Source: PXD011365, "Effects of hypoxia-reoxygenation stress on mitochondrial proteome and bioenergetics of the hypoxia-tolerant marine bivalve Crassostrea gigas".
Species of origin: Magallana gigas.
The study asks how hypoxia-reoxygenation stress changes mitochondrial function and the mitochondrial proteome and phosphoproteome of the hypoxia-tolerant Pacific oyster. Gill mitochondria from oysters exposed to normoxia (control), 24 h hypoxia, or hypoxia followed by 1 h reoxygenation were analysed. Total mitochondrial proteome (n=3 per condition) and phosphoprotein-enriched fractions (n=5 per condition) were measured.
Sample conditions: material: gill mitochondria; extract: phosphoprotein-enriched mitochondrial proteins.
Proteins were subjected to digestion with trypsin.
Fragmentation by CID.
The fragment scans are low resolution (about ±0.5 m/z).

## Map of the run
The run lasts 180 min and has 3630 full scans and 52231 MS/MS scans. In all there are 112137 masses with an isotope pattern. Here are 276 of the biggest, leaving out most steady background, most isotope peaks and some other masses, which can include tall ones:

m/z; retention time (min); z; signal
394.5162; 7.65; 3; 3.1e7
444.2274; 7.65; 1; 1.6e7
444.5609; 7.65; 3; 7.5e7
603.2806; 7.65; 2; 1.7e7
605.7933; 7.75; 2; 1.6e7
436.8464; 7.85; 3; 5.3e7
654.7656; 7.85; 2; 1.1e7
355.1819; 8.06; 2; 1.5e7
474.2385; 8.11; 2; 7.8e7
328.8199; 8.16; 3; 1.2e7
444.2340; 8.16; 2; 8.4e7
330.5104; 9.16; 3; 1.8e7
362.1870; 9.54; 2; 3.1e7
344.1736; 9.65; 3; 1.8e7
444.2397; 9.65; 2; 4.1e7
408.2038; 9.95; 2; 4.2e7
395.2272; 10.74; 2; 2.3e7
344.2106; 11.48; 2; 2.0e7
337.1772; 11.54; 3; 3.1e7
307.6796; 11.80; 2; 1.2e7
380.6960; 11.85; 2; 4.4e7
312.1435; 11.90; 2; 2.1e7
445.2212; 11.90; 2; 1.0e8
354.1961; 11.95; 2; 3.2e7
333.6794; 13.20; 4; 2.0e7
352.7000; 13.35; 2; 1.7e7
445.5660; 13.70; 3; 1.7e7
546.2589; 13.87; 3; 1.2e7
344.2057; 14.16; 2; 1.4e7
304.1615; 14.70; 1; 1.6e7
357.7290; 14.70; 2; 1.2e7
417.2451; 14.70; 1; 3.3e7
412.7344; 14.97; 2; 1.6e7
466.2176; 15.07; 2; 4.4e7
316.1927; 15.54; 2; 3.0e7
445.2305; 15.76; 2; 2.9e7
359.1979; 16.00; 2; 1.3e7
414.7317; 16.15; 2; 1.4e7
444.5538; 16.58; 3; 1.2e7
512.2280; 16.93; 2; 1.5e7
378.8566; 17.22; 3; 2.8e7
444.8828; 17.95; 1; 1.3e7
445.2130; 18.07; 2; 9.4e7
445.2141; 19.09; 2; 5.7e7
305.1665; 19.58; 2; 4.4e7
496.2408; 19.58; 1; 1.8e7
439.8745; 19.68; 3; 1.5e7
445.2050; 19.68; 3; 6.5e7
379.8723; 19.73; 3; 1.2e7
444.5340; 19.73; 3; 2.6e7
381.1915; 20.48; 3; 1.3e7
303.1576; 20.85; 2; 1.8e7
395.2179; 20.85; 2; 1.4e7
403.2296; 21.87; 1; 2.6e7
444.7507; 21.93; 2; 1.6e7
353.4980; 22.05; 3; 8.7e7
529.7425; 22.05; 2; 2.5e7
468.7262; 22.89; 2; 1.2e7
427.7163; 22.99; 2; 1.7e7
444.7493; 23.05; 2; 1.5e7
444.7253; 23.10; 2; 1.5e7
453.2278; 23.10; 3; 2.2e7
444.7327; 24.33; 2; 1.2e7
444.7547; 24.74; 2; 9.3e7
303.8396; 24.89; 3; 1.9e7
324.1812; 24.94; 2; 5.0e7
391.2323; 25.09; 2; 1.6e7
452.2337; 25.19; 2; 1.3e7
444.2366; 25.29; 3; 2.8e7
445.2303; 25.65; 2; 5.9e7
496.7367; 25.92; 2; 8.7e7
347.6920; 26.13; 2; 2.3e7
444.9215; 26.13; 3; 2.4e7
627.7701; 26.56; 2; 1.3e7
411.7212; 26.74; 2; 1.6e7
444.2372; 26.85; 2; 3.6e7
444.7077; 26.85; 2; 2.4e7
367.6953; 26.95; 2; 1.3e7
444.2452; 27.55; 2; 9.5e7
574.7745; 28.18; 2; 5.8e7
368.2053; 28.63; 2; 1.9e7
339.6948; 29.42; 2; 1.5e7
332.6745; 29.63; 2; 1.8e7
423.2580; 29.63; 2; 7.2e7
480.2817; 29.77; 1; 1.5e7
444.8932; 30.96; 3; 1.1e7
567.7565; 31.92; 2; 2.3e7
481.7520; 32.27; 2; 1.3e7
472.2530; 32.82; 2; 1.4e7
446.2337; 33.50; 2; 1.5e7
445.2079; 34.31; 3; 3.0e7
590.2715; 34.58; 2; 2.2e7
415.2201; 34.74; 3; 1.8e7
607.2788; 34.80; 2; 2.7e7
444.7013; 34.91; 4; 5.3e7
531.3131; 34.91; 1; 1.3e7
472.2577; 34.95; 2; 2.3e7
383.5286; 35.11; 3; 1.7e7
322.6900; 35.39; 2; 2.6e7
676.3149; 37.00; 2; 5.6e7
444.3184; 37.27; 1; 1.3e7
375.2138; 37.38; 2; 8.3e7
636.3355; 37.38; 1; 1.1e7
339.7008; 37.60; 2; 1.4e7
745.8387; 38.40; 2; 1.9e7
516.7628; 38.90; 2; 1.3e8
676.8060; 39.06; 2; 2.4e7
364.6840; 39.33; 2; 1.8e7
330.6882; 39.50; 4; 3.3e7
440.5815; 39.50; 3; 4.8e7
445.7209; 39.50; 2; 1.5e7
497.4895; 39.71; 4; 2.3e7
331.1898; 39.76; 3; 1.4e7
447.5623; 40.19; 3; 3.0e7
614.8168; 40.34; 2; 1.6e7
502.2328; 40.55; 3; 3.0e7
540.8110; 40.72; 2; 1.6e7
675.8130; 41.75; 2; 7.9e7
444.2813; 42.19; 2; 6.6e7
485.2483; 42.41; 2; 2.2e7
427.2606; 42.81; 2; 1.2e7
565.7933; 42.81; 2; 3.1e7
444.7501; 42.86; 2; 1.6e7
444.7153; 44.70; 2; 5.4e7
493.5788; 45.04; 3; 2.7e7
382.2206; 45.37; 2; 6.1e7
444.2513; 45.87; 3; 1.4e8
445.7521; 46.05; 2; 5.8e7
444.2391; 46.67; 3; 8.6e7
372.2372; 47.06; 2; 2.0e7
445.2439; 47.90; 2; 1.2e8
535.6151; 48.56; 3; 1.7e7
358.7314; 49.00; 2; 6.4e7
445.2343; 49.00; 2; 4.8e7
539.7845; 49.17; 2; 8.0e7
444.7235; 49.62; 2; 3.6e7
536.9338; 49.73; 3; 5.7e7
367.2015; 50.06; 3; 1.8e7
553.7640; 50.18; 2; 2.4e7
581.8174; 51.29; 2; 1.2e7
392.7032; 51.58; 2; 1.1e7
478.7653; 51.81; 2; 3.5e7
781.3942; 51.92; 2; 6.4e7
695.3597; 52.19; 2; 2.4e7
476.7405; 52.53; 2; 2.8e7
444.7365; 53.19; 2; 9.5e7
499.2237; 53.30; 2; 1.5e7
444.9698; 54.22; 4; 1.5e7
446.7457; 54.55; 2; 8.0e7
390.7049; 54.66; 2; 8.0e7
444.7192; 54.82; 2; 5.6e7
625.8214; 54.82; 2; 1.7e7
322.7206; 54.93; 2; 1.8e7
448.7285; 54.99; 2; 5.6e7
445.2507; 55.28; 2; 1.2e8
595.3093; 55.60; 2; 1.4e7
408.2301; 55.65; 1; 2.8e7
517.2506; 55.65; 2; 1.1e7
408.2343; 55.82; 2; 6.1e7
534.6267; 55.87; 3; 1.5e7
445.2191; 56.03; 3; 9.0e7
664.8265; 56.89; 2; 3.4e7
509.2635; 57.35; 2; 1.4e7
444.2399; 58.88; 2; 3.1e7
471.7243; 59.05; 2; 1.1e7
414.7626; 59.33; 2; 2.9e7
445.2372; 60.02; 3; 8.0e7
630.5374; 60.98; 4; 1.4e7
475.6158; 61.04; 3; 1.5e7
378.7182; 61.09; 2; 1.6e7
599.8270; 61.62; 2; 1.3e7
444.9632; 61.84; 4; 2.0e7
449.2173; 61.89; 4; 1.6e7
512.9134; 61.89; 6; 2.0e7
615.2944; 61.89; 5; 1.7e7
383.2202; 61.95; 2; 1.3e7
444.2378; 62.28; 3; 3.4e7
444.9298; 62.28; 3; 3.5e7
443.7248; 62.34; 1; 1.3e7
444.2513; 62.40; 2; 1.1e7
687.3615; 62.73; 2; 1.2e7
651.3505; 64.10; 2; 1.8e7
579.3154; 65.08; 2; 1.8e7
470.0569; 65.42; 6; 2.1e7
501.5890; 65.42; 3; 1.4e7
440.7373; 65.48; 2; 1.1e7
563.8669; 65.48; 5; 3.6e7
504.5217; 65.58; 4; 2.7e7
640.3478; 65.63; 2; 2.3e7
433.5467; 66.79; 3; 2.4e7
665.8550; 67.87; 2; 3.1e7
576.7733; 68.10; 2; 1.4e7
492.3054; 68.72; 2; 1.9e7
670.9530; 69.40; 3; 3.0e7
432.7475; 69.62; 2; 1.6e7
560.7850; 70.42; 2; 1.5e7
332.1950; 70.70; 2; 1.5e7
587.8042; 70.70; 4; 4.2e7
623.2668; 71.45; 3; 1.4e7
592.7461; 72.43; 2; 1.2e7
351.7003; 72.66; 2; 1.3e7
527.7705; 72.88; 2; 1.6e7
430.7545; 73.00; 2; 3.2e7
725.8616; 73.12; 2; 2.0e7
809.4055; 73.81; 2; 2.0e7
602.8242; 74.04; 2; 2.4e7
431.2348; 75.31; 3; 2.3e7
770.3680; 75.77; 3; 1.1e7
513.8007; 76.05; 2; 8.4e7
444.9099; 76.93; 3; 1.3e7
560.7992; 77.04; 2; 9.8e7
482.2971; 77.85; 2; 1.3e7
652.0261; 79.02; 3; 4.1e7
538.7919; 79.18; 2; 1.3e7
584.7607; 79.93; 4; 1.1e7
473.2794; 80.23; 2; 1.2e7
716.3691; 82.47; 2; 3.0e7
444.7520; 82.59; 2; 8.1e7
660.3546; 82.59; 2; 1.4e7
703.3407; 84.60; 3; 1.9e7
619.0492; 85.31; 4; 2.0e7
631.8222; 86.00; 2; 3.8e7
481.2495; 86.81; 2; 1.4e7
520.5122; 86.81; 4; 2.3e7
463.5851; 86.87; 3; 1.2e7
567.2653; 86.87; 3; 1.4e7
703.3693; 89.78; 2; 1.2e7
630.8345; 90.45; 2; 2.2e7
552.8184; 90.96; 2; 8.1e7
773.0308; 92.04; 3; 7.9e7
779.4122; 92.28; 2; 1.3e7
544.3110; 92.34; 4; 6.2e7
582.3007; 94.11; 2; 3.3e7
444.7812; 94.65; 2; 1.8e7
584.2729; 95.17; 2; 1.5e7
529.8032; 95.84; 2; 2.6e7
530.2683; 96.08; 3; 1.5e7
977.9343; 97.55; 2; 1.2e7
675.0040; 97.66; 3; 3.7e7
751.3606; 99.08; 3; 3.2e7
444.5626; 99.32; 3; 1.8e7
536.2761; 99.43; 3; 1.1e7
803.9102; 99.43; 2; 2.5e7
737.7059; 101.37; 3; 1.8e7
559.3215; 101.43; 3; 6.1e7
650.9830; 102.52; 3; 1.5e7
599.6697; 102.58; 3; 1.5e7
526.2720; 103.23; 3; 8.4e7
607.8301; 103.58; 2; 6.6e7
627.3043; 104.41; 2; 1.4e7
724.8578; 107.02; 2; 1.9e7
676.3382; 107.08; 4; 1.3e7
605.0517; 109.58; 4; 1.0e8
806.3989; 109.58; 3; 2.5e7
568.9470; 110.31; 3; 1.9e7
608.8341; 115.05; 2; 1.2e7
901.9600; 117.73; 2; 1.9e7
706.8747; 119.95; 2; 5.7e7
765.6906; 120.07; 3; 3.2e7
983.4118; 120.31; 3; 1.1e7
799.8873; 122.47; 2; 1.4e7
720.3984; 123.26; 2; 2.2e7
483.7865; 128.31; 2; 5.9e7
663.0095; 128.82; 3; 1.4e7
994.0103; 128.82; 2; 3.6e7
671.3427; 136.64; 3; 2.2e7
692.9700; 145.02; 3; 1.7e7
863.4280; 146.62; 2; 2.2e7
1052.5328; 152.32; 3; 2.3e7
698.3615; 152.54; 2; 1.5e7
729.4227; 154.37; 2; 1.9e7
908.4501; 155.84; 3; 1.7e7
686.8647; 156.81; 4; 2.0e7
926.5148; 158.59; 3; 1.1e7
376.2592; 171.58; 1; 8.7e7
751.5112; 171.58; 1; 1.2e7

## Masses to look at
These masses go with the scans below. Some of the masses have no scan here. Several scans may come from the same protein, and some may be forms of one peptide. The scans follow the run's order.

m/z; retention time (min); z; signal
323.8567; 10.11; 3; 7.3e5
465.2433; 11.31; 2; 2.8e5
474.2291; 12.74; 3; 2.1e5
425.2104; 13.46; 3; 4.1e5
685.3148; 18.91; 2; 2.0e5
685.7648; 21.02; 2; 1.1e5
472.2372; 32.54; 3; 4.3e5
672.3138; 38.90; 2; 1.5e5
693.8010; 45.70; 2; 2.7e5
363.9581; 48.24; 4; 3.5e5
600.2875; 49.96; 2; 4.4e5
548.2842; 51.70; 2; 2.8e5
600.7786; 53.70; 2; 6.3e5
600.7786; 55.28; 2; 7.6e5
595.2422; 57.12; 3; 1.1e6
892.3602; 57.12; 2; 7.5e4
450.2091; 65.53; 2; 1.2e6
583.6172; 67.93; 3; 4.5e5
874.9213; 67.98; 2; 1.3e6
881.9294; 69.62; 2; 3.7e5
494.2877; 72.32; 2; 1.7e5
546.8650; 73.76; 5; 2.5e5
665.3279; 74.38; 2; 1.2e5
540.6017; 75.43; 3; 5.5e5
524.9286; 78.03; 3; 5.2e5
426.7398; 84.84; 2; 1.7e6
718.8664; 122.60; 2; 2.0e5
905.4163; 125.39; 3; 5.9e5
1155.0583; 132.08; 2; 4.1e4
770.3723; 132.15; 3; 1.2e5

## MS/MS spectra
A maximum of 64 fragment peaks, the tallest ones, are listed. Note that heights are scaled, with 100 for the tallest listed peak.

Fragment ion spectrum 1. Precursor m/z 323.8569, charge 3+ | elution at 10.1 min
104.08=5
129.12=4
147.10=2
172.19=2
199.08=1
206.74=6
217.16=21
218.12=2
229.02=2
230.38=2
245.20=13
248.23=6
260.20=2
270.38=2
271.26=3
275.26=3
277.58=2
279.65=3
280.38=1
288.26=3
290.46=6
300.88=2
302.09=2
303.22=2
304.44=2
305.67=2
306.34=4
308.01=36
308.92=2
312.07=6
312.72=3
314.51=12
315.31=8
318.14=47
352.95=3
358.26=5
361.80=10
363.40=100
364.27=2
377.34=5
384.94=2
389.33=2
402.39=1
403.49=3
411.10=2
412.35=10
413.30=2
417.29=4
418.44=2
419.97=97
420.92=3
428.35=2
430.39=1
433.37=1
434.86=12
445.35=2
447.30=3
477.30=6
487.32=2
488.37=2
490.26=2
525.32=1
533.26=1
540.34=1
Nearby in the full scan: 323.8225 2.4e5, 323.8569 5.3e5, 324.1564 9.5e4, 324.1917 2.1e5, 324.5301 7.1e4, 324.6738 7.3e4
Best match: MLGQKPPAK, probability 99%
Assignments: y7^2+ at 363.40, y8^2+ at 419.97, b2 at 245.20, a2 at 217.16, y4 or b8^2+ at 412.35, prec-18^3+ at 318.14

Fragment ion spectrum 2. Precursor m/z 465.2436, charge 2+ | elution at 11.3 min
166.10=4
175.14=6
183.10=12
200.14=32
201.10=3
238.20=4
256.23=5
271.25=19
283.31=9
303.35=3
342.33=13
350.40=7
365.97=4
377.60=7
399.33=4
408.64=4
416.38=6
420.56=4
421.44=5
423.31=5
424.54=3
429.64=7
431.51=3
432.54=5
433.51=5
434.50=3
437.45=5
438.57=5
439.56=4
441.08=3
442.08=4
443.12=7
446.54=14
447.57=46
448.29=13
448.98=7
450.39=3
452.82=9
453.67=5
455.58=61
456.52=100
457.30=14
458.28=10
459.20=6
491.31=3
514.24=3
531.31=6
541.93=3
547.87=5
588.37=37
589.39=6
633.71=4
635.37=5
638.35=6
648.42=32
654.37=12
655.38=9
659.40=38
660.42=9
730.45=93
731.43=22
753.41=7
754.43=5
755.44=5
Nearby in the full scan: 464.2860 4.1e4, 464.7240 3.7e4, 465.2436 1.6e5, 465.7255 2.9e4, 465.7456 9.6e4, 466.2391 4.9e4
Best match: AQAAGDIQR, probability 99%
Assignments: y1 at 175.14, y2 at 303.35, y3 at 416.38, y4 at 531.31, y5 at 588.37, y6 at 659.40, y7 at 730.45, b2 at 200.14, b3 at 271.25, b4 at 342.33, b6 at 514.24, b8 at 755.44, b2-17 at 183.10, prec-18^2+ at 456.52, y5 isotope at 589.39, y6 isotope at 660.42, y7 isotope at 731.43

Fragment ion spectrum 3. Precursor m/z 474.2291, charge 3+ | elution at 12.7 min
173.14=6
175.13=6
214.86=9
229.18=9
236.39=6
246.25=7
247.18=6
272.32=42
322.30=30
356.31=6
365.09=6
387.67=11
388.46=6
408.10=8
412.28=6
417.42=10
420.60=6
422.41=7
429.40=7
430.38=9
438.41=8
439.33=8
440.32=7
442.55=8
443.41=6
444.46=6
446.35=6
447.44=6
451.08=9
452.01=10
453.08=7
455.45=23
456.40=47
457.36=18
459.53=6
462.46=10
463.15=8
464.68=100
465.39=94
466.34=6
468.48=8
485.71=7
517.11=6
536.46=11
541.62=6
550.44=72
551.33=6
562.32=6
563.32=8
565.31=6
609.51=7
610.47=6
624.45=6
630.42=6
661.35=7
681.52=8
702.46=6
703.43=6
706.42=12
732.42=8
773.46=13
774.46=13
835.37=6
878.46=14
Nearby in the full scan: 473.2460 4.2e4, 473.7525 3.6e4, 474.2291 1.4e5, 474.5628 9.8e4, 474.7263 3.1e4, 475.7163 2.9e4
Best match: RRDDNAQNEFR, probability 95%
Assignments: y1 at 175.13, y2 at 322.30, y3 at 451.08, y4 at 565.31, y7 at 878.46, b3^2+ at 214.86, b4^2+ at 272.32, b9^2+ at 550.44, prec-18^3+ at 468.48

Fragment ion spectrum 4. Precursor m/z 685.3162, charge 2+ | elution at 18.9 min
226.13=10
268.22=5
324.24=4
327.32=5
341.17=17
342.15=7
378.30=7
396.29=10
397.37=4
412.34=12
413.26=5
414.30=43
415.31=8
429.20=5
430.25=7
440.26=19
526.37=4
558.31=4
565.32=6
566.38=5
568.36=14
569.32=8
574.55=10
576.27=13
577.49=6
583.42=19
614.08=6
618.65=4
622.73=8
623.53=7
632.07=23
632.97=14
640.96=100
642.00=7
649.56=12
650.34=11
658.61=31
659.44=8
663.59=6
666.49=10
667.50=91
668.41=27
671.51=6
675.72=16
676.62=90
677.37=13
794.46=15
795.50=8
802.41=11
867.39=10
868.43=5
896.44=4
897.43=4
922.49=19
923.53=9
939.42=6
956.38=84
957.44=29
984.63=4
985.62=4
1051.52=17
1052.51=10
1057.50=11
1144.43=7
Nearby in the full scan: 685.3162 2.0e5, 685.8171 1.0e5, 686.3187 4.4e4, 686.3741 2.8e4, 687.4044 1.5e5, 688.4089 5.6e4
Best match: KPSTPGPEQENDA, probability 99%
Assignments: y5 at 576.27, y7 at 802.41, y9 at 956.38, y10 at 1057.50, y11 at 1144.43, b2 at 226.13, b4 at 414.30, b6 at 568.36, b8 at 794.46, b9 at 922.49, b10 at 1051.52, b11^2+ at 583.42, b12^2+ at 640.96, y4-18 at 430.25, y5-18 at 558.31, y9-17 at 939.42, b4-18 at 396.29, prec-18^2+ at 676.62, b4 isotope at 415.31, b8 isotope at 795.50, b9 isotope at 923.53, y9 isotope at 957.44, b10 isotope at 1052.51

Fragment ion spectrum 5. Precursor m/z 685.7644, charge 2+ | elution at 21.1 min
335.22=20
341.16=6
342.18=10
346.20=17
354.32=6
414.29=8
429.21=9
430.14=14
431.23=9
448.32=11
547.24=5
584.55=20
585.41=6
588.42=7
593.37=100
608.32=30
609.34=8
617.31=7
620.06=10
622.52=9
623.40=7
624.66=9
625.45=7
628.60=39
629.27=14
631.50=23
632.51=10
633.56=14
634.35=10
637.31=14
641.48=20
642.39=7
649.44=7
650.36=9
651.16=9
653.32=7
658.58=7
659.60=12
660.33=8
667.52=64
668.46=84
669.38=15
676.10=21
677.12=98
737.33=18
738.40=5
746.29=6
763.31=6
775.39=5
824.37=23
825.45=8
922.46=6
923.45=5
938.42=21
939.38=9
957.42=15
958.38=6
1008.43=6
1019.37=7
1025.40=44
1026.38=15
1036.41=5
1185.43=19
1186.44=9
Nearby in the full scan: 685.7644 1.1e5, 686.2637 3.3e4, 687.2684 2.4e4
Best match: NAC(cam)SNSEC(cam)LC(cam)R, probability 99%
Assignments: y2 at 335.22, y3 at 448.32, y4 at 608.32, y5 at 737.33, y6 at 824.37, y7 at 938.42, y8 at 1025.40, y9 at 1185.43, y9^2+ at 593.37, y10^2+ at 628.60, b3 at 346.20, b5 at 547.24, b7 at 763.31, b9 at 1036.41, b6-17 at 617.31, b7-17 at 746.29, b9-17 at 1019.37, prec-18^2+ at 677.12, y4 isotope at 609.34, y5 isotope at 738.40, y6 isotope at 825.45, y7 isotope at 939.38, y8 isotope at 1026.38, y9 isotope at 1186.44

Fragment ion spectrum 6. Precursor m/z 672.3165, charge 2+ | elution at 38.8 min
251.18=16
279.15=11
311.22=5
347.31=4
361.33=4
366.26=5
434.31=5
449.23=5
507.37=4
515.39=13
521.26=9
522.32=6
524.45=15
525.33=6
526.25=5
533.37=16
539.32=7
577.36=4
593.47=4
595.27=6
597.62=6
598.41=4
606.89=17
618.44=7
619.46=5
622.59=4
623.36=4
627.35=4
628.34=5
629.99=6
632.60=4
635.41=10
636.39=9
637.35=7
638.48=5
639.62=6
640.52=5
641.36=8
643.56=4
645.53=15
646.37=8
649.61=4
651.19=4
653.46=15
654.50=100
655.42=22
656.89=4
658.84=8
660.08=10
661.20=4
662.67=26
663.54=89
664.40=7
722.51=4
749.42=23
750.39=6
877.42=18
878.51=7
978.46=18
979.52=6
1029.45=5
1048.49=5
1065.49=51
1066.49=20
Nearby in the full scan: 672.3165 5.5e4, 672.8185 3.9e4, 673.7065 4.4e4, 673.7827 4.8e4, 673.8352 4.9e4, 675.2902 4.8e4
Best match: MFSTQNNSSSLK, probability 99%
Assignments: y3 at 347.31, y4 at 434.31, y5 at 521.26, y6 at 635.41, y7 at 749.42, y8 at 877.42, y9 at 978.46, y10 at 1065.49, y10^2+ at 533.37, y11^2+ at 606.89, b2 at 279.15, b5 at 595.27, y10-17 at 1048.49, y10-18^2+ at 524.45, b4-18 at 449.23, b5-18 at 577.36, a2 at 251.18, prec-18^2+ at 663.54, y7 isotope at 750.39, y8 isotope at 878.51, y10 isotope at 1066.49

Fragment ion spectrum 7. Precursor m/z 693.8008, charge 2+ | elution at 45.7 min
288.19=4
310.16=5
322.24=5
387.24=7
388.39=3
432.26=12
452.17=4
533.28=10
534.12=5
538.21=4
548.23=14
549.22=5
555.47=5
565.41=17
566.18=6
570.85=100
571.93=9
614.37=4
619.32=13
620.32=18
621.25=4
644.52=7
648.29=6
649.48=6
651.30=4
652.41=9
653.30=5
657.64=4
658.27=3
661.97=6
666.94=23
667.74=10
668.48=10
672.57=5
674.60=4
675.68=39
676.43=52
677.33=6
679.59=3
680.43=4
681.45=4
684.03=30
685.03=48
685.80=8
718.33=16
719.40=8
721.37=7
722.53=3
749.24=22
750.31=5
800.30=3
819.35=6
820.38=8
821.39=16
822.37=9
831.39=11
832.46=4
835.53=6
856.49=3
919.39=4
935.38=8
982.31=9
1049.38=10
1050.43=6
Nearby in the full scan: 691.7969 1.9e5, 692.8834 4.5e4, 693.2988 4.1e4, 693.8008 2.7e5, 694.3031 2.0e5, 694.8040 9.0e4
Best match: C(pam)YNNMAAC(cam)QLK, probability 70%
Assignments: y4 at 548.23, y5 at 619.32, y7 at 821.39, y8 at 935.38, y9 at 1049.38, b3 at 452.17, b4 at 566.18, b8-17 at 982.31, a4 at 538.21, prec-18^2+ at 685.03, y7 isotope at 822.37, y9 isotope at 1050.43

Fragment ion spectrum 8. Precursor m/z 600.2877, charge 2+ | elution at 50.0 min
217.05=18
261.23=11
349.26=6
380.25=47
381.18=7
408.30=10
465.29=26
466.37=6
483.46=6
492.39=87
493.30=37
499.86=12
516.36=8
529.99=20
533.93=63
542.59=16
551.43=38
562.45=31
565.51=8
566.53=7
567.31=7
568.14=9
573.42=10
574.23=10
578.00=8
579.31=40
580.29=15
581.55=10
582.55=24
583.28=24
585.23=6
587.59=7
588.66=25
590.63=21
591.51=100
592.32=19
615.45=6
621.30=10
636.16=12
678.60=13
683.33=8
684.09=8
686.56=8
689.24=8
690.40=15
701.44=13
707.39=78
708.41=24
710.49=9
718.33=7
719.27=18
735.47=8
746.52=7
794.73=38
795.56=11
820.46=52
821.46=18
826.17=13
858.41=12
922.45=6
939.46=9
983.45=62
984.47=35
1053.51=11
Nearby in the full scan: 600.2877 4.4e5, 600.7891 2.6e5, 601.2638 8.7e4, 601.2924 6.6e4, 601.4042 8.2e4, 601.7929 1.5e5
Best match: SEYIQNGFNK, probability 99%
Assignments: y2 at 261.23, y3 at 408.30, y4 at 465.29, y5 at 579.31, y6 at 707.39, y7 at 820.46, y8 at 983.45, y8^2+ at 492.39, b2 at 217.05, b3 at 380.25, b5 at 621.30, b6 at 735.47, b8 at 939.46, b9 at 1053.51, y6-17 at 690.40, b6-17 at 718.33, b8-17 at 922.45, prec-18^2+ at 591.51, b3 isotope at 381.18, y4 isotope at 466.37, y5 isotope at 580.29, y6 isotope at 708.41, y7 isotope at 821.46, y8 isotope at 984.47

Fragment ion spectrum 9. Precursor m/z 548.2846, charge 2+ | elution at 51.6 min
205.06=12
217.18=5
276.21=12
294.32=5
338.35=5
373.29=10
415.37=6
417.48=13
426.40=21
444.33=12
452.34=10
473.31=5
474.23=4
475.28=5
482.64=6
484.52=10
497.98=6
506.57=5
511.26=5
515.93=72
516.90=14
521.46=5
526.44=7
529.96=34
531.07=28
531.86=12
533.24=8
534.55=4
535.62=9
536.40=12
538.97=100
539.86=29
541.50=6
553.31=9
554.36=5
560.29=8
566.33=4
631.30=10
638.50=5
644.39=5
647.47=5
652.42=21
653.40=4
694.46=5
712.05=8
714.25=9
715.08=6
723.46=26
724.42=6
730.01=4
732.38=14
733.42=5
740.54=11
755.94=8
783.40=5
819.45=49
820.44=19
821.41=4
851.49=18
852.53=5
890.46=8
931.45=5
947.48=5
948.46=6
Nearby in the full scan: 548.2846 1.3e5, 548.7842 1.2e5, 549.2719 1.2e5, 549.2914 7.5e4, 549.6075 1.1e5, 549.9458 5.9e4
Best match: MLQAVTNYR, probability 99%
Assignments: y2 at 338.35, y3 at 452.34, y4 at 553.31, y5 at 652.42, y6 at 723.46, y7 at 851.49, b3 at 373.29, b4 at 444.33, b6 at 644.39, y4-17 at 536.40, y7-18^2+ at 417.48, y8-17 at 947.48, b5-17 at 526.44, b7-18 at 740.54, a2 at 217.18, y7^2+ or b4-18 at 426.40, prec-18^2+ at 538.97, y5 isotope at 653.40, y6 isotope at 724.42, y7 isotope at 852.53

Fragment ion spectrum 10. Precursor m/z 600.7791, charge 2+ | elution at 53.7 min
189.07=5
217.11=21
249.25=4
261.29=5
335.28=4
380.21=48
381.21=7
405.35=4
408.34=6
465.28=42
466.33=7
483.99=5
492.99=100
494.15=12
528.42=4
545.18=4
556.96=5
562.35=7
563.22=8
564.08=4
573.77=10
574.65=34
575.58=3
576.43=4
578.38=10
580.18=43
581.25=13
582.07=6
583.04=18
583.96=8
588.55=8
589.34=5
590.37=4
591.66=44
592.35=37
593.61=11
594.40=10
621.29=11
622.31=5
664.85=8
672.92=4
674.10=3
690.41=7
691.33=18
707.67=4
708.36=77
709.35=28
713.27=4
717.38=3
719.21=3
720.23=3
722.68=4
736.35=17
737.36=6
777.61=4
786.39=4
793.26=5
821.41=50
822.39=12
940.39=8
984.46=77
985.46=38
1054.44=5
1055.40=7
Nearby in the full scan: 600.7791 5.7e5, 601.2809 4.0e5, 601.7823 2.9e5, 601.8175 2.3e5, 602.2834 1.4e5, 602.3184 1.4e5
Compared with scan 8, the neutral mass is about 0.98 Da heavier. Recurring here: that scan's b2, b3, b5, y2, y3 and y4.
Best match: SEYIQN(deam)GFNK, probability 99%
Assignments: y2 at 261.29, y3 at 408.34, y4 at 465.28, y5 at 580.18, y6 at 708.36, y7 at 821.41, y8 at 984.46, y8^2+ at 492.99, b2 at 217.11, b3 at 380.21, b5 at 621.29, b6 at 736.35, b7 at 793.26, b8 at 940.39, b9 at 1054.44, y5-17 at 563.22, y6-17 at 691.33, b6-17 at 719.21, a2 at 189.07, prec-18^2+ at 591.66, b3 isotope at 381.21, y4 isotope at 466.33, y5 isotope at 581.25, b5 isotope at 622.31, y6 isotope at 709.35, b6 isotope at 737.36, y7 isotope at 822.39, y8 isotope at 985.46

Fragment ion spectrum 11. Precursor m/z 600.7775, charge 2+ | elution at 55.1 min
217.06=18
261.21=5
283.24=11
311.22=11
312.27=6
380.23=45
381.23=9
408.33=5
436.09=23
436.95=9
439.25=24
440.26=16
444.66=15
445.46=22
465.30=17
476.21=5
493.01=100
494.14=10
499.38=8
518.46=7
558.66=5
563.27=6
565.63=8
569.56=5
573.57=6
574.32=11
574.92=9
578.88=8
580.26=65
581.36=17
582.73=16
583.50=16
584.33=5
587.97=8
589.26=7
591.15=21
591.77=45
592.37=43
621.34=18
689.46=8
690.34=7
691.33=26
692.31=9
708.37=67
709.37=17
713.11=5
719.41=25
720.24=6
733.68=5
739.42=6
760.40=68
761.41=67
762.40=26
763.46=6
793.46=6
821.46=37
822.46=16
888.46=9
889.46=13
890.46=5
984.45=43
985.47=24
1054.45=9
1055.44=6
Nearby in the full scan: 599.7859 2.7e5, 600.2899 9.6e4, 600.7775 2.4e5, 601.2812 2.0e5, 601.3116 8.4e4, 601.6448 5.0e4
The same precursor as scan 10. Shared peaks include scan 10's y2, y3, y4, y5, y6, y7, y8 and y8^2+.
Best match: SEYIQN(deam)GFNK, probability 99%
Assignments: y2 at 261.21, y3 at 408.33, y4 at 465.30, y5 at 580.26, y6 at 708.37, y7 at 821.46, y8 at 984.45, y8^2+ at 493.01, b2 at 217.06, b3 at 380.23, b5 at 621.34, b7 at 793.46, b9 at 1054.45, y5-17 at 563.27, y6-17 at 691.33, b4-17 at 476.21, b6-17 at 719.41, prec-18^2+ at 591.77, b3 isotope at 381.23, y5 isotope at 581.36, y6-17 isotope at 692.31, y6 isotope at 709.37, b6-17 isotope at 720.24, y7 isotope at 822.46, y8 isotope at 985.47, b9 isotope at 1055.44

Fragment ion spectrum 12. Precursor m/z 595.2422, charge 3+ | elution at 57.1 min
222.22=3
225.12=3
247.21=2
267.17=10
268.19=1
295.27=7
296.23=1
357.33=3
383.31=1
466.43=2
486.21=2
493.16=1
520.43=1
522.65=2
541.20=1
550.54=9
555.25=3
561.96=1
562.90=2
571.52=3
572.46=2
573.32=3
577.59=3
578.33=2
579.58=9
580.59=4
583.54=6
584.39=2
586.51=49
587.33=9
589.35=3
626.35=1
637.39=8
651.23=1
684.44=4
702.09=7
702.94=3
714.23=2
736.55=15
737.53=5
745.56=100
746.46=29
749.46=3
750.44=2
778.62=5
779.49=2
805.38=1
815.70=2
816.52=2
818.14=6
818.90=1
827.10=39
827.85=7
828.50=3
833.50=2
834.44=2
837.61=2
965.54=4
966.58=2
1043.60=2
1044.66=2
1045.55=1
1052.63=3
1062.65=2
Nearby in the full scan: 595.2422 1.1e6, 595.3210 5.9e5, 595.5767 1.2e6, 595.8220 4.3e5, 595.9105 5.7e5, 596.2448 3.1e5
Best match: MYSEDDRFNC(cam)YQR, probability 99%
Assignments: y9^2+ at 637.39, y10^2+ at 702.09, y11^2+ at 745.56, y12^2+ at 827.10, b2 at 295.27, y11-18^2+ at 736.55, a2 at 267.17, b9^2+ or y8^2+ at 579.58, prec-18^3+ at 589.35

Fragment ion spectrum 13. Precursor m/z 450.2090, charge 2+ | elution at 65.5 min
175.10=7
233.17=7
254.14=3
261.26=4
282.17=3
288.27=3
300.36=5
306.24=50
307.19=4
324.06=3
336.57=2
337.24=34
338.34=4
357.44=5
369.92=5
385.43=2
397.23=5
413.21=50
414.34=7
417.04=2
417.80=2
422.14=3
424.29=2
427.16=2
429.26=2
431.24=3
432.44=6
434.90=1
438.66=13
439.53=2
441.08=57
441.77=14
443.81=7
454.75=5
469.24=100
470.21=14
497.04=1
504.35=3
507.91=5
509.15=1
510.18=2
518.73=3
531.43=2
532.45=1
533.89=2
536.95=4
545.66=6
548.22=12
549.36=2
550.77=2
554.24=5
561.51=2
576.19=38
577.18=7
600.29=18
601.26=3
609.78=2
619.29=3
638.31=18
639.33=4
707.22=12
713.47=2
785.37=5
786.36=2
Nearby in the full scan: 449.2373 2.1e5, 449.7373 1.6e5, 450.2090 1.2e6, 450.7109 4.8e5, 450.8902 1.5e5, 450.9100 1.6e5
Best match: EGLMYMR, probability 99%
Assignments: y1 at 175.10, y2 at 306.24, y3 at 469.24, y4 at 600.29, b4 at 431.24, b3-18 at 282.17, b4-18 at 413.21, b5-18 at 576.19, b6-18 at 707.22, prec-18^2+ at 441.08, b4-18 isotope at 414.34, y3 isotope at 470.21, b5-18 isotope at 577.18, y4 isotope at 601.26

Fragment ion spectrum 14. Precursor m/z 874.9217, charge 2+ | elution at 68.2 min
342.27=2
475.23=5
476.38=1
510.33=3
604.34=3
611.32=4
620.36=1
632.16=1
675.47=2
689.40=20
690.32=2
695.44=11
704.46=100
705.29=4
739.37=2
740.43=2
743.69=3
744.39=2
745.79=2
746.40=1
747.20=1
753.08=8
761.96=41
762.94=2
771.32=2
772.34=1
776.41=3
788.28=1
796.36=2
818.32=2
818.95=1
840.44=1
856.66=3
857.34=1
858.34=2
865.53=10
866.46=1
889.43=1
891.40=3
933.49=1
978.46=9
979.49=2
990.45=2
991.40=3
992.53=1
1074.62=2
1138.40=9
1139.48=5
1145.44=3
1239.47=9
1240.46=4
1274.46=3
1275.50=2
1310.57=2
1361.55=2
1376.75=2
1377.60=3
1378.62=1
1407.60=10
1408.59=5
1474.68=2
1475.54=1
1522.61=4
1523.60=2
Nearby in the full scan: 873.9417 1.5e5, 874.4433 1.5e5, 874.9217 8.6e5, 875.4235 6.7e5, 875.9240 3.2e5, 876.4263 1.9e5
Best match: ILDPATC(cam)SDTAESLQK, probability 99%
Assignments: y4 at 475.23, y5 at 604.34, y6 at 675.47, y7 at 776.41, y8 at 891.40, y9 at 978.46, y10 at 1138.40, y11 at 1239.47, y13 at 1407.60, y13^2+ at 704.46, y14 at 1522.61, y14^2+ at 761.96, b5 at 510.33, b6 at 611.32, b7 at 771.32, b8 at 858.34, b11 at 1145.44, b12 at 1274.46, b13 at 1361.55, b14 at 1474.68, y13-18^2+ at 695.44, y14-18^2+ at 753.08, y4 isotope at 476.38, b7 isotope at 772.34, y9 isotope at 979.49, y10 isotope at 1139.48, y11 isotope at 1240.46, b12 isotope at 1275.50, y13 isotope at 1408.59, b14 isotope at 1475.54, y14 isotope at 1523.60

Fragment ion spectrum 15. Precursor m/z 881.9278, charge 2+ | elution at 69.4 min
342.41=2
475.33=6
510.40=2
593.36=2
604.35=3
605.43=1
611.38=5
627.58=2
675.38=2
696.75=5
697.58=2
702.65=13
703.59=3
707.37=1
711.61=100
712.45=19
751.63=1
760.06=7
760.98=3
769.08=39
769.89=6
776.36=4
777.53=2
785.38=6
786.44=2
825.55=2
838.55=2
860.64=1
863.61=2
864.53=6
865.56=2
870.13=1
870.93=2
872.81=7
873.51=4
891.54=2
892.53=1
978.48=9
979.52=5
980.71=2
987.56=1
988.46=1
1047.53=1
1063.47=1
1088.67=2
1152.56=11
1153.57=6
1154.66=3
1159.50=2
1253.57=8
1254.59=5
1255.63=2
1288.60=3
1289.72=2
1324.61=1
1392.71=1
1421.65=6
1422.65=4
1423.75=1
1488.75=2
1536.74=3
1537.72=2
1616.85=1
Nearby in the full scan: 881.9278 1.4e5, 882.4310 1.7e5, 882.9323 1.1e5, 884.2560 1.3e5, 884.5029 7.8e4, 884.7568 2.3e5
Compared with scan 14, this peptide measures about 14.01 Da heavier. Recurring here: that scan's b6, y4, y5, y6, y7, y8 and y9. Moved by the same mass: that scan's b7 to 785.38, b11 to 1159.50, b12 to 1288.60, b14 to 1488.75, y10 to 1152.56.
Best match: ILDPATC(pam)SDTAESLQK, probability 90%
Assignments: y4 at 475.33, y5 at 604.35, y6 at 675.38, y7 at 776.36, y8 at 891.54, y9 at 978.48, y10 at 1152.56, y11 at 1253.57, y13 at 1421.65, y13^2+ at 711.61, y14 at 1536.74, y14^2+ at 769.08, y15^2+ at 825.55, b6 at 611.38, b7 at 785.38, b11 at 1159.50, b12 at 1288.60, b14 at 1488.75, y13-18^2+ at 702.65, b6-18 at 593.36, y5 isotope at 605.43, y7 isotope at 777.53, b7 isotope at 786.44, y8 isotope at 892.53, y9 isotope at 979.52, y10 isotope at 1153.57, y11 isotope at 1254.59, b12 isotope at 1289.72, y13 isotope at 1422.65, y14 isotope at 1537.72

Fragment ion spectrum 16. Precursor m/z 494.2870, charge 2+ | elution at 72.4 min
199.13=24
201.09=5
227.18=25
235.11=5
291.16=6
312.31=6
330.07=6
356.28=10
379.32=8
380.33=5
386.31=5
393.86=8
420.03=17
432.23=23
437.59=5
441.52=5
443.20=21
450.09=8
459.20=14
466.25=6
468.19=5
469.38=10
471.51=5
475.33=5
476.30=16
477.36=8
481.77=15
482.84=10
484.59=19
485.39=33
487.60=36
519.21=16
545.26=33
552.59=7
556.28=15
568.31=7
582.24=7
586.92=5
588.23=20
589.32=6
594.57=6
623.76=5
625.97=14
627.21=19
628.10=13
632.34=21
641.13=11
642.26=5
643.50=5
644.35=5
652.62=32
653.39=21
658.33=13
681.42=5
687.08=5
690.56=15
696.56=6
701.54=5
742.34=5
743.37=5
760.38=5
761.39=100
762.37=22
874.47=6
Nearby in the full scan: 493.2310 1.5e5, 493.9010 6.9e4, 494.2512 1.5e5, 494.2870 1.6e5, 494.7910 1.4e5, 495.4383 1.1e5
Best match: ILELVESGK, probability 90%
Assignments: y3 at 291.16, y5 at 519.21, y6 at 632.34, y7 at 761.39, y8 at 874.47, b2 at 227.18, b3 at 356.28, b4 at 469.38, b5 at 568.31, y7-18 at 743.37, a2 at 199.13, prec-18^2+ at 485.39, y7 isotope at 762.37

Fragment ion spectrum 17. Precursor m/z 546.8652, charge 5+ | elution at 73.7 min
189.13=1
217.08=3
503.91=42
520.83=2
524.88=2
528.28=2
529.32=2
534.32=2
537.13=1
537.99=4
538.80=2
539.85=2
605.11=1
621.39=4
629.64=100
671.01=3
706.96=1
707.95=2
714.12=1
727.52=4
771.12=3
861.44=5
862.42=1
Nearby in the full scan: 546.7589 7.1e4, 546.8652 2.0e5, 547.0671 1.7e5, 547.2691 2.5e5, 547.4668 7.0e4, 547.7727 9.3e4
Best match: unidentified

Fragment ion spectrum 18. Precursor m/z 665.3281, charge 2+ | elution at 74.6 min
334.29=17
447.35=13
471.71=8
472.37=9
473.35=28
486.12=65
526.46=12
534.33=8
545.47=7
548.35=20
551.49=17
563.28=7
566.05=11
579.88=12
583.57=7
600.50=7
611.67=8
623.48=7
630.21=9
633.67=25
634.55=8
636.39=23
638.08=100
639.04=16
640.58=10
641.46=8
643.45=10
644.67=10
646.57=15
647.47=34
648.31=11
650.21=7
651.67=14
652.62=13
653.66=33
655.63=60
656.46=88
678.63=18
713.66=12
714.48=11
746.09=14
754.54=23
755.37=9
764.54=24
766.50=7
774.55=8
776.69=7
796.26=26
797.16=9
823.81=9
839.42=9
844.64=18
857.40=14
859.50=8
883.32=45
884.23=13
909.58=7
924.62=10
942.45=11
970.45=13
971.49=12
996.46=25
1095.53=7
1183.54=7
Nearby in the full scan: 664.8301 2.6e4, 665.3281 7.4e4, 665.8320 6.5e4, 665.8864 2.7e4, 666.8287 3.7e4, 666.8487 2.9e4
Best match: SFVLSC(cam)YPQTK, probability 99%
Assignments: y4 at 473.35, y5 at 636.39, y6 at 796.26, y7 at 883.32, y8 at 996.46, y9 at 1095.53, y9^2+ at 548.35, b3 at 334.29, b4 at 447.35, b5 at 534.33, b7 at 857.40, b10 at 1183.54, b7-18 at 839.42, prec-18^2+ at 656.46, y6 isotope at 797.16, y7 isotope at 884.23

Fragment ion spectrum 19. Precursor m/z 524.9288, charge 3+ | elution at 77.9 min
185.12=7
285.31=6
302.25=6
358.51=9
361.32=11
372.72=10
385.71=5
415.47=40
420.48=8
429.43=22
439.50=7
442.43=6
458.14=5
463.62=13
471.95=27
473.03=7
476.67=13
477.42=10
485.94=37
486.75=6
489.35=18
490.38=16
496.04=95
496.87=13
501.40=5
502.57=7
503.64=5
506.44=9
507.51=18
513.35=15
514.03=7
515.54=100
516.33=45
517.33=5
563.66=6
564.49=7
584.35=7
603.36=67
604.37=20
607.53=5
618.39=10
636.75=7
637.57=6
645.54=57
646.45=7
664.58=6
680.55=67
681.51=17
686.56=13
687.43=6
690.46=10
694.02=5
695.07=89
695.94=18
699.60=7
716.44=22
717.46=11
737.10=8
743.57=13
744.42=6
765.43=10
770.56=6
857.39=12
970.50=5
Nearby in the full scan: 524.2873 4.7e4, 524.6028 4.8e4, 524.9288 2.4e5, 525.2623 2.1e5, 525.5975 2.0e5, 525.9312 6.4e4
Best match: SPVYHC(cam)LLNQWR, probability 99%
Assignments: y2 at 361.32, y3 at 489.35, y4 at 603.36, y4^2+ at 302.25, y5 at 716.44, y6^2+ at 415.47, y9^2+ at 645.54, y10^2+ at 695.07, y10^3+ at 463.62, y11^2+ at 743.57, b2 at 185.12, b5 at 584.35, b6^2+ at 372.72, b7 at 857.39, b7^2+ at 429.43, b8 at 970.50, b8^2+ at 485.94, y4 isotope at 604.37, y5 isotope at 717.46

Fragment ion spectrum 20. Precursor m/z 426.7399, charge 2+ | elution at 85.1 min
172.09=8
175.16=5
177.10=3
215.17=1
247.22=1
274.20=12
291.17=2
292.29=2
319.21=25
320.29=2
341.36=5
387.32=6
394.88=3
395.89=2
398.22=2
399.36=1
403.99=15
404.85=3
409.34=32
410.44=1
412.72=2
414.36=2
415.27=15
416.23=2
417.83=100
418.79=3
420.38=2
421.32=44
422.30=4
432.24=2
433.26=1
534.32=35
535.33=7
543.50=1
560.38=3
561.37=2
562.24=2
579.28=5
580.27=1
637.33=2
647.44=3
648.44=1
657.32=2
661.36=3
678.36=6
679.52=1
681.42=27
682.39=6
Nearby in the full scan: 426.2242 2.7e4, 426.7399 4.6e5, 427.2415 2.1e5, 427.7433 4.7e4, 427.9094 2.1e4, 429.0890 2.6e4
Best match: GNFLFVR, probability 99%
Assignments: y1 at 175.16, y2 at 274.20, y3 at 421.32, y4 at 534.32, y5 at 681.42, y5^2+ at 341.36, b2 at 172.09, b3 at 319.21, b5 at 579.28, b6 at 678.36, b4-17 at 415.27, b5-17 at 562.24, b6-17 at 661.36, a3 at 291.17, prec-18^2+ at 417.83, b4-17 isotope at 416.23, y3 isotope at 422.30, y4 isotope at 535.33, b5 isotope at 580.27, b6 isotope at 679.52, y5 isotope at 682.39

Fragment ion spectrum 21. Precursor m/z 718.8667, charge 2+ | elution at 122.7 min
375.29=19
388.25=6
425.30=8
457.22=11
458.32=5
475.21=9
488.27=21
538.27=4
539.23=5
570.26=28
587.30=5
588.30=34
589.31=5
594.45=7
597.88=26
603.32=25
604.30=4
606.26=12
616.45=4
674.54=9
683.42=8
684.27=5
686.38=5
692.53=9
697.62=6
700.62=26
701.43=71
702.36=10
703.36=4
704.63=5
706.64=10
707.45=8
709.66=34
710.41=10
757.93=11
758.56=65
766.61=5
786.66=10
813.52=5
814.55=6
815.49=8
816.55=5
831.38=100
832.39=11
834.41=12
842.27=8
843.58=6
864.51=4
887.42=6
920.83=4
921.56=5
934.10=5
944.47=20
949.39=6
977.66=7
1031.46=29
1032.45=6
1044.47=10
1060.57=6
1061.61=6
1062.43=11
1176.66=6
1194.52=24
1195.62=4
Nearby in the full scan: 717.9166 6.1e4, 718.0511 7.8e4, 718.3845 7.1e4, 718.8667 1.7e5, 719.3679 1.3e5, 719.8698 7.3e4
Best match: EIYSLLDDLNNK, probability 99%
Assignments: y3 at 375.29, y4 at 488.27, y5 at 603.32, y7 at 831.38, y8 at 944.47, y9 at 1031.46, y10 at 1194.52, y10^2+ at 597.88, b5 at 606.26, b7 at 834.41, b8 at 949.39, b9 at 1062.43, b3-18 at 388.25, b4-18 at 475.21, b5-18 at 588.30, b6-18 at 701.43, b9-18 at 1044.47, prec-18^2+ at 709.66, b5-18 isotope at 589.31, y5 isotope at 604.30, b6-18 isotope at 702.36, y7 isotope at 832.39, y9 isotope at 1032.45, y10 isotope at 1195.62

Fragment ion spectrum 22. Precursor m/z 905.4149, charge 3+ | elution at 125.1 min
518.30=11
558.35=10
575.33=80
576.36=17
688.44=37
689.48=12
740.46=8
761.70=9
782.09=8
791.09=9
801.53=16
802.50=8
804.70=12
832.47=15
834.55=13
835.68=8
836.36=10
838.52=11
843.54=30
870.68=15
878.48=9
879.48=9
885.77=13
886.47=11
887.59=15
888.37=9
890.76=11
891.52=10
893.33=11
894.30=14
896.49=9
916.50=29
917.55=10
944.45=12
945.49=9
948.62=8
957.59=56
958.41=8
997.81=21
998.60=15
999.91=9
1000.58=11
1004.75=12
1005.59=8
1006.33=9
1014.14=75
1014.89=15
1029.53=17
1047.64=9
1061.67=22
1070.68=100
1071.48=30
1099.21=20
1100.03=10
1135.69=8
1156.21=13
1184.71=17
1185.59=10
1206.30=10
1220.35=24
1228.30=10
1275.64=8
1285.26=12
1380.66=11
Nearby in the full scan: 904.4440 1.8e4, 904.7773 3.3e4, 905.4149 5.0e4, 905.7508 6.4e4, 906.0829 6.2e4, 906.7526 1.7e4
Best match: TC(pam)TGEDAEKEEEEYLDILGNGSLK, probability 70%
Assignments: y5 at 518.30, y6 at 575.33, y7 at 688.44, y8 at 801.53, y9 at 916.50, y10 at 1029.53, y22^2+ at 1220.35, b8 at 878.48, b9 at 1006.33, b14^2+ at 843.54, b16^2+ at 957.59, b17^2+ at 1014.14, b18^2+ at 1070.68, b19^2+ at 1099.21, b20^2+ at 1156.21, b21^2+ at 1184.71, b22^2+ at 1228.30, y6-17 at 558.35, b18-18^2+ at 1061.67, b23-18^2+ at 1275.64, y6 isotope at 576.36, y7 isotope at 689.48, y8 isotope at 802.50, y9 isotope at 917.55

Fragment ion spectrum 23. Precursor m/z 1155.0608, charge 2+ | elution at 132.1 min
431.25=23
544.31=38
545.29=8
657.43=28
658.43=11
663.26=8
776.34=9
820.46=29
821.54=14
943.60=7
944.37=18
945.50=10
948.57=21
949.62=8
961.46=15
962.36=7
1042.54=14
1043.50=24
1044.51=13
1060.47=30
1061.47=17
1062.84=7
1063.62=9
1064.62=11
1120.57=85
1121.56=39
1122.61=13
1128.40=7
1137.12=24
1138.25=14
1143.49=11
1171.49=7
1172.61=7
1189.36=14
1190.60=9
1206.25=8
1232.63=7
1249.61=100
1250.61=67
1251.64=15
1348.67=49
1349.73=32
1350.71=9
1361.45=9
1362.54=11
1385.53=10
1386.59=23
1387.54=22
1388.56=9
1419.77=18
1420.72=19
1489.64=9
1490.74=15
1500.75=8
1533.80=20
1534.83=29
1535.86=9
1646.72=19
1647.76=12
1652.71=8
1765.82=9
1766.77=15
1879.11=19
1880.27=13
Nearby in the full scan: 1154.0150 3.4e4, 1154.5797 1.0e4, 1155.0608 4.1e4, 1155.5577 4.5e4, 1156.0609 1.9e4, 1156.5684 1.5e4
Best match: GFVDEDLNAVEGDQYLLQQR, probability 99%
Assignments: y3 at 431.25, y4 at 544.31, y5 at 657.43, y6 at 820.46, y7 at 948.57, y8 at 1063.62, y9 at 1120.57, y10 at 1249.61, y11 at 1348.67, y12 at 1419.77, y13 at 1533.80, y14 at 1646.72, b6 at 663.26, b7 at 776.34, b9 at 961.46, b10 at 1060.47, b13 at 1361.45, b14 at 1489.64, b15 at 1652.71, b16 at 1765.82, y10-17 at 1232.63, b9-18 at 943.60, b9-17 at 944.37, b10-18 at 1042.54, b10-17 at 1043.50, b11-18 at 1171.49, b11-17 at 1172.61, y4 isotope at 545.29, y5 isotope at 658.43, y6 isotope at 821.54, b9-17 isotope at 945.50, y7 isotope at 949.62, b9 isotope at 962.36, b10-17 isotope at 1044.51, b10 isotope at 1061.47, y9 isotope at 1121.56, y10 isotope at 1250.61, y11 isotope at 1349.73, y12 isotope at 1420.72, y14 isotope at 1647.76

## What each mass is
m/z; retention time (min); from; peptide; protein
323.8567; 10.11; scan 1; MLGQKPPAK; peptidylprolyl isomerase (A0A8W8I0U9)
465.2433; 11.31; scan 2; AQAAGDIQR; Beta-hexosaminidase bacterial type N-terminal domain-containing protein (A0A8W8HZ24)
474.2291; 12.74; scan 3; RRDDNAQNEFR; HABP4_PAI-RBP1 domain-containing protein (K1RAY9)
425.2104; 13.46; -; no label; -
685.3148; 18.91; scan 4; KPSTPGPEQENDA; Uncharacterized protein (A0A8W8JFQ5)
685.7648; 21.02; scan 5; NAC(cam)SNSEC(cam)LC(cam)R; Novel STAND NTPase 3 domain-containing protein (A0A8W8JQM0)
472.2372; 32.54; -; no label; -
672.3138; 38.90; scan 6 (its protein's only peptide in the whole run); MFSTQNNSSSLK; Uncharacterized protein (A0A8W8IL38) (rests on one peptide)
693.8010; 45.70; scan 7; C(pam)YNNMAAC(cam)QLK (uncertain); peptidylprolyl isomerase (A0A8W8I0U9), if the peptide is right
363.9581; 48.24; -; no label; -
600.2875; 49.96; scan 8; SEYIQNGFNK; peptidylprolyl isomerase (A0A8W8I0U9)
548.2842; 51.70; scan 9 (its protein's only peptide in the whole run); MLQAVTNYR; Mannose-P-dolichol utilization defect 1 protein homolog (A0A8W8ILA7) (rests on one peptide)
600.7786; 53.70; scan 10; SEYIQN(deam)GFNK; peptidylprolyl isomerase (A0A8W8I0U9)
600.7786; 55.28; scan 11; SEYIQN(deam)GFNK; peptidylprolyl isomerase (A0A8W8I0U9)
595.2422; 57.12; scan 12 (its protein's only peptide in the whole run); MYSEDDRFNC(cam)YQR; Glutathione S-transferase 3, mitochondrial (A0A8W8J9S6) (rests on one peptide)
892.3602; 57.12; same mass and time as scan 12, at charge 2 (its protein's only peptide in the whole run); MYSEDDRFNC(cam)YQR; Glutathione S-transferase 3, mitochondrial (A0A8W8J9S6) (rests on one peptide)
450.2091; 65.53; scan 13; EGLMYMR; peptidylprolyl isomerase (A0A8W8I0U9)
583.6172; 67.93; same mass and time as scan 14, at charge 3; ILDPATC(cam)SDTAESLQK; peptidylprolyl isomerase (A0A8W8I0U9)
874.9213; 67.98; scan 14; ILDPATC(cam)SDTAESLQK; peptidylprolyl isomerase (A0A8W8I0U9)
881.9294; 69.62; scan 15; ILDPATC(pam)SDTAESLQK; peptidylprolyl isomerase (A0A8W8I0U9)
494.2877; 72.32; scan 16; ILELVESGK; Omega-crystallin (A0A8W8HN49)
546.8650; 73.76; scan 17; no label; -
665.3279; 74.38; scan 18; SFVLSC(cam)YPQTK; FAD-binding PCMH-type domain-containing protein (A0A8W8LPV0)
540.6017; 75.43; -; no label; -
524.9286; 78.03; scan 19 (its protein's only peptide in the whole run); SPVYHC(cam)LLNQWR; LIM zinc-binding domain-containing protein (A0A8W8JHW9) (rests on one peptide)
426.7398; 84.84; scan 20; GNFLFVR; peptidylprolyl isomerase (A0A8W8I0U9)
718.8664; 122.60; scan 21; EIYSLLDDLNNK; N-terminal EF-hand calcium-binding protein 1 (A0A8W8KGE5)
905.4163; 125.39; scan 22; TC(pam)TGEDAEKEEEEYLDILGNGSLK (uncertain); peptidylprolyl isomerase (A0A8W8I0U9), if the peptide is right
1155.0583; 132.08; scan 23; GFVDEDLNAVEGDQYLLQQR; N-terminal EF-hand calcium-binding protein 1 (A0A8W8KGE5)
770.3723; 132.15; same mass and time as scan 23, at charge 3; GFVDEDLNAVEGDQYLLQQR; N-terminal EF-hand calcium-binding protein 1 (A0A8W8KGE5)

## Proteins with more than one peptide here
- Scans 1, 8, 10, 11, 13, 14, 15 and 20: 5 peptides of peptidylprolyl isomerase (A0A8W8I0U9, Magallana gigas). These scans cover residues 43-52, 320-326, 342-357, 415-421 and 458-466 of its 504 residues. Scans 7 and 22 may belong here too.
- Scans 21 and 23: 2 peptides of N-terminal EF-hand calcium-binding protein 1 (A0A8W8KGE5, Magallana gigas). These scans cover residues 75-86 and 211-230 of its 321 residues.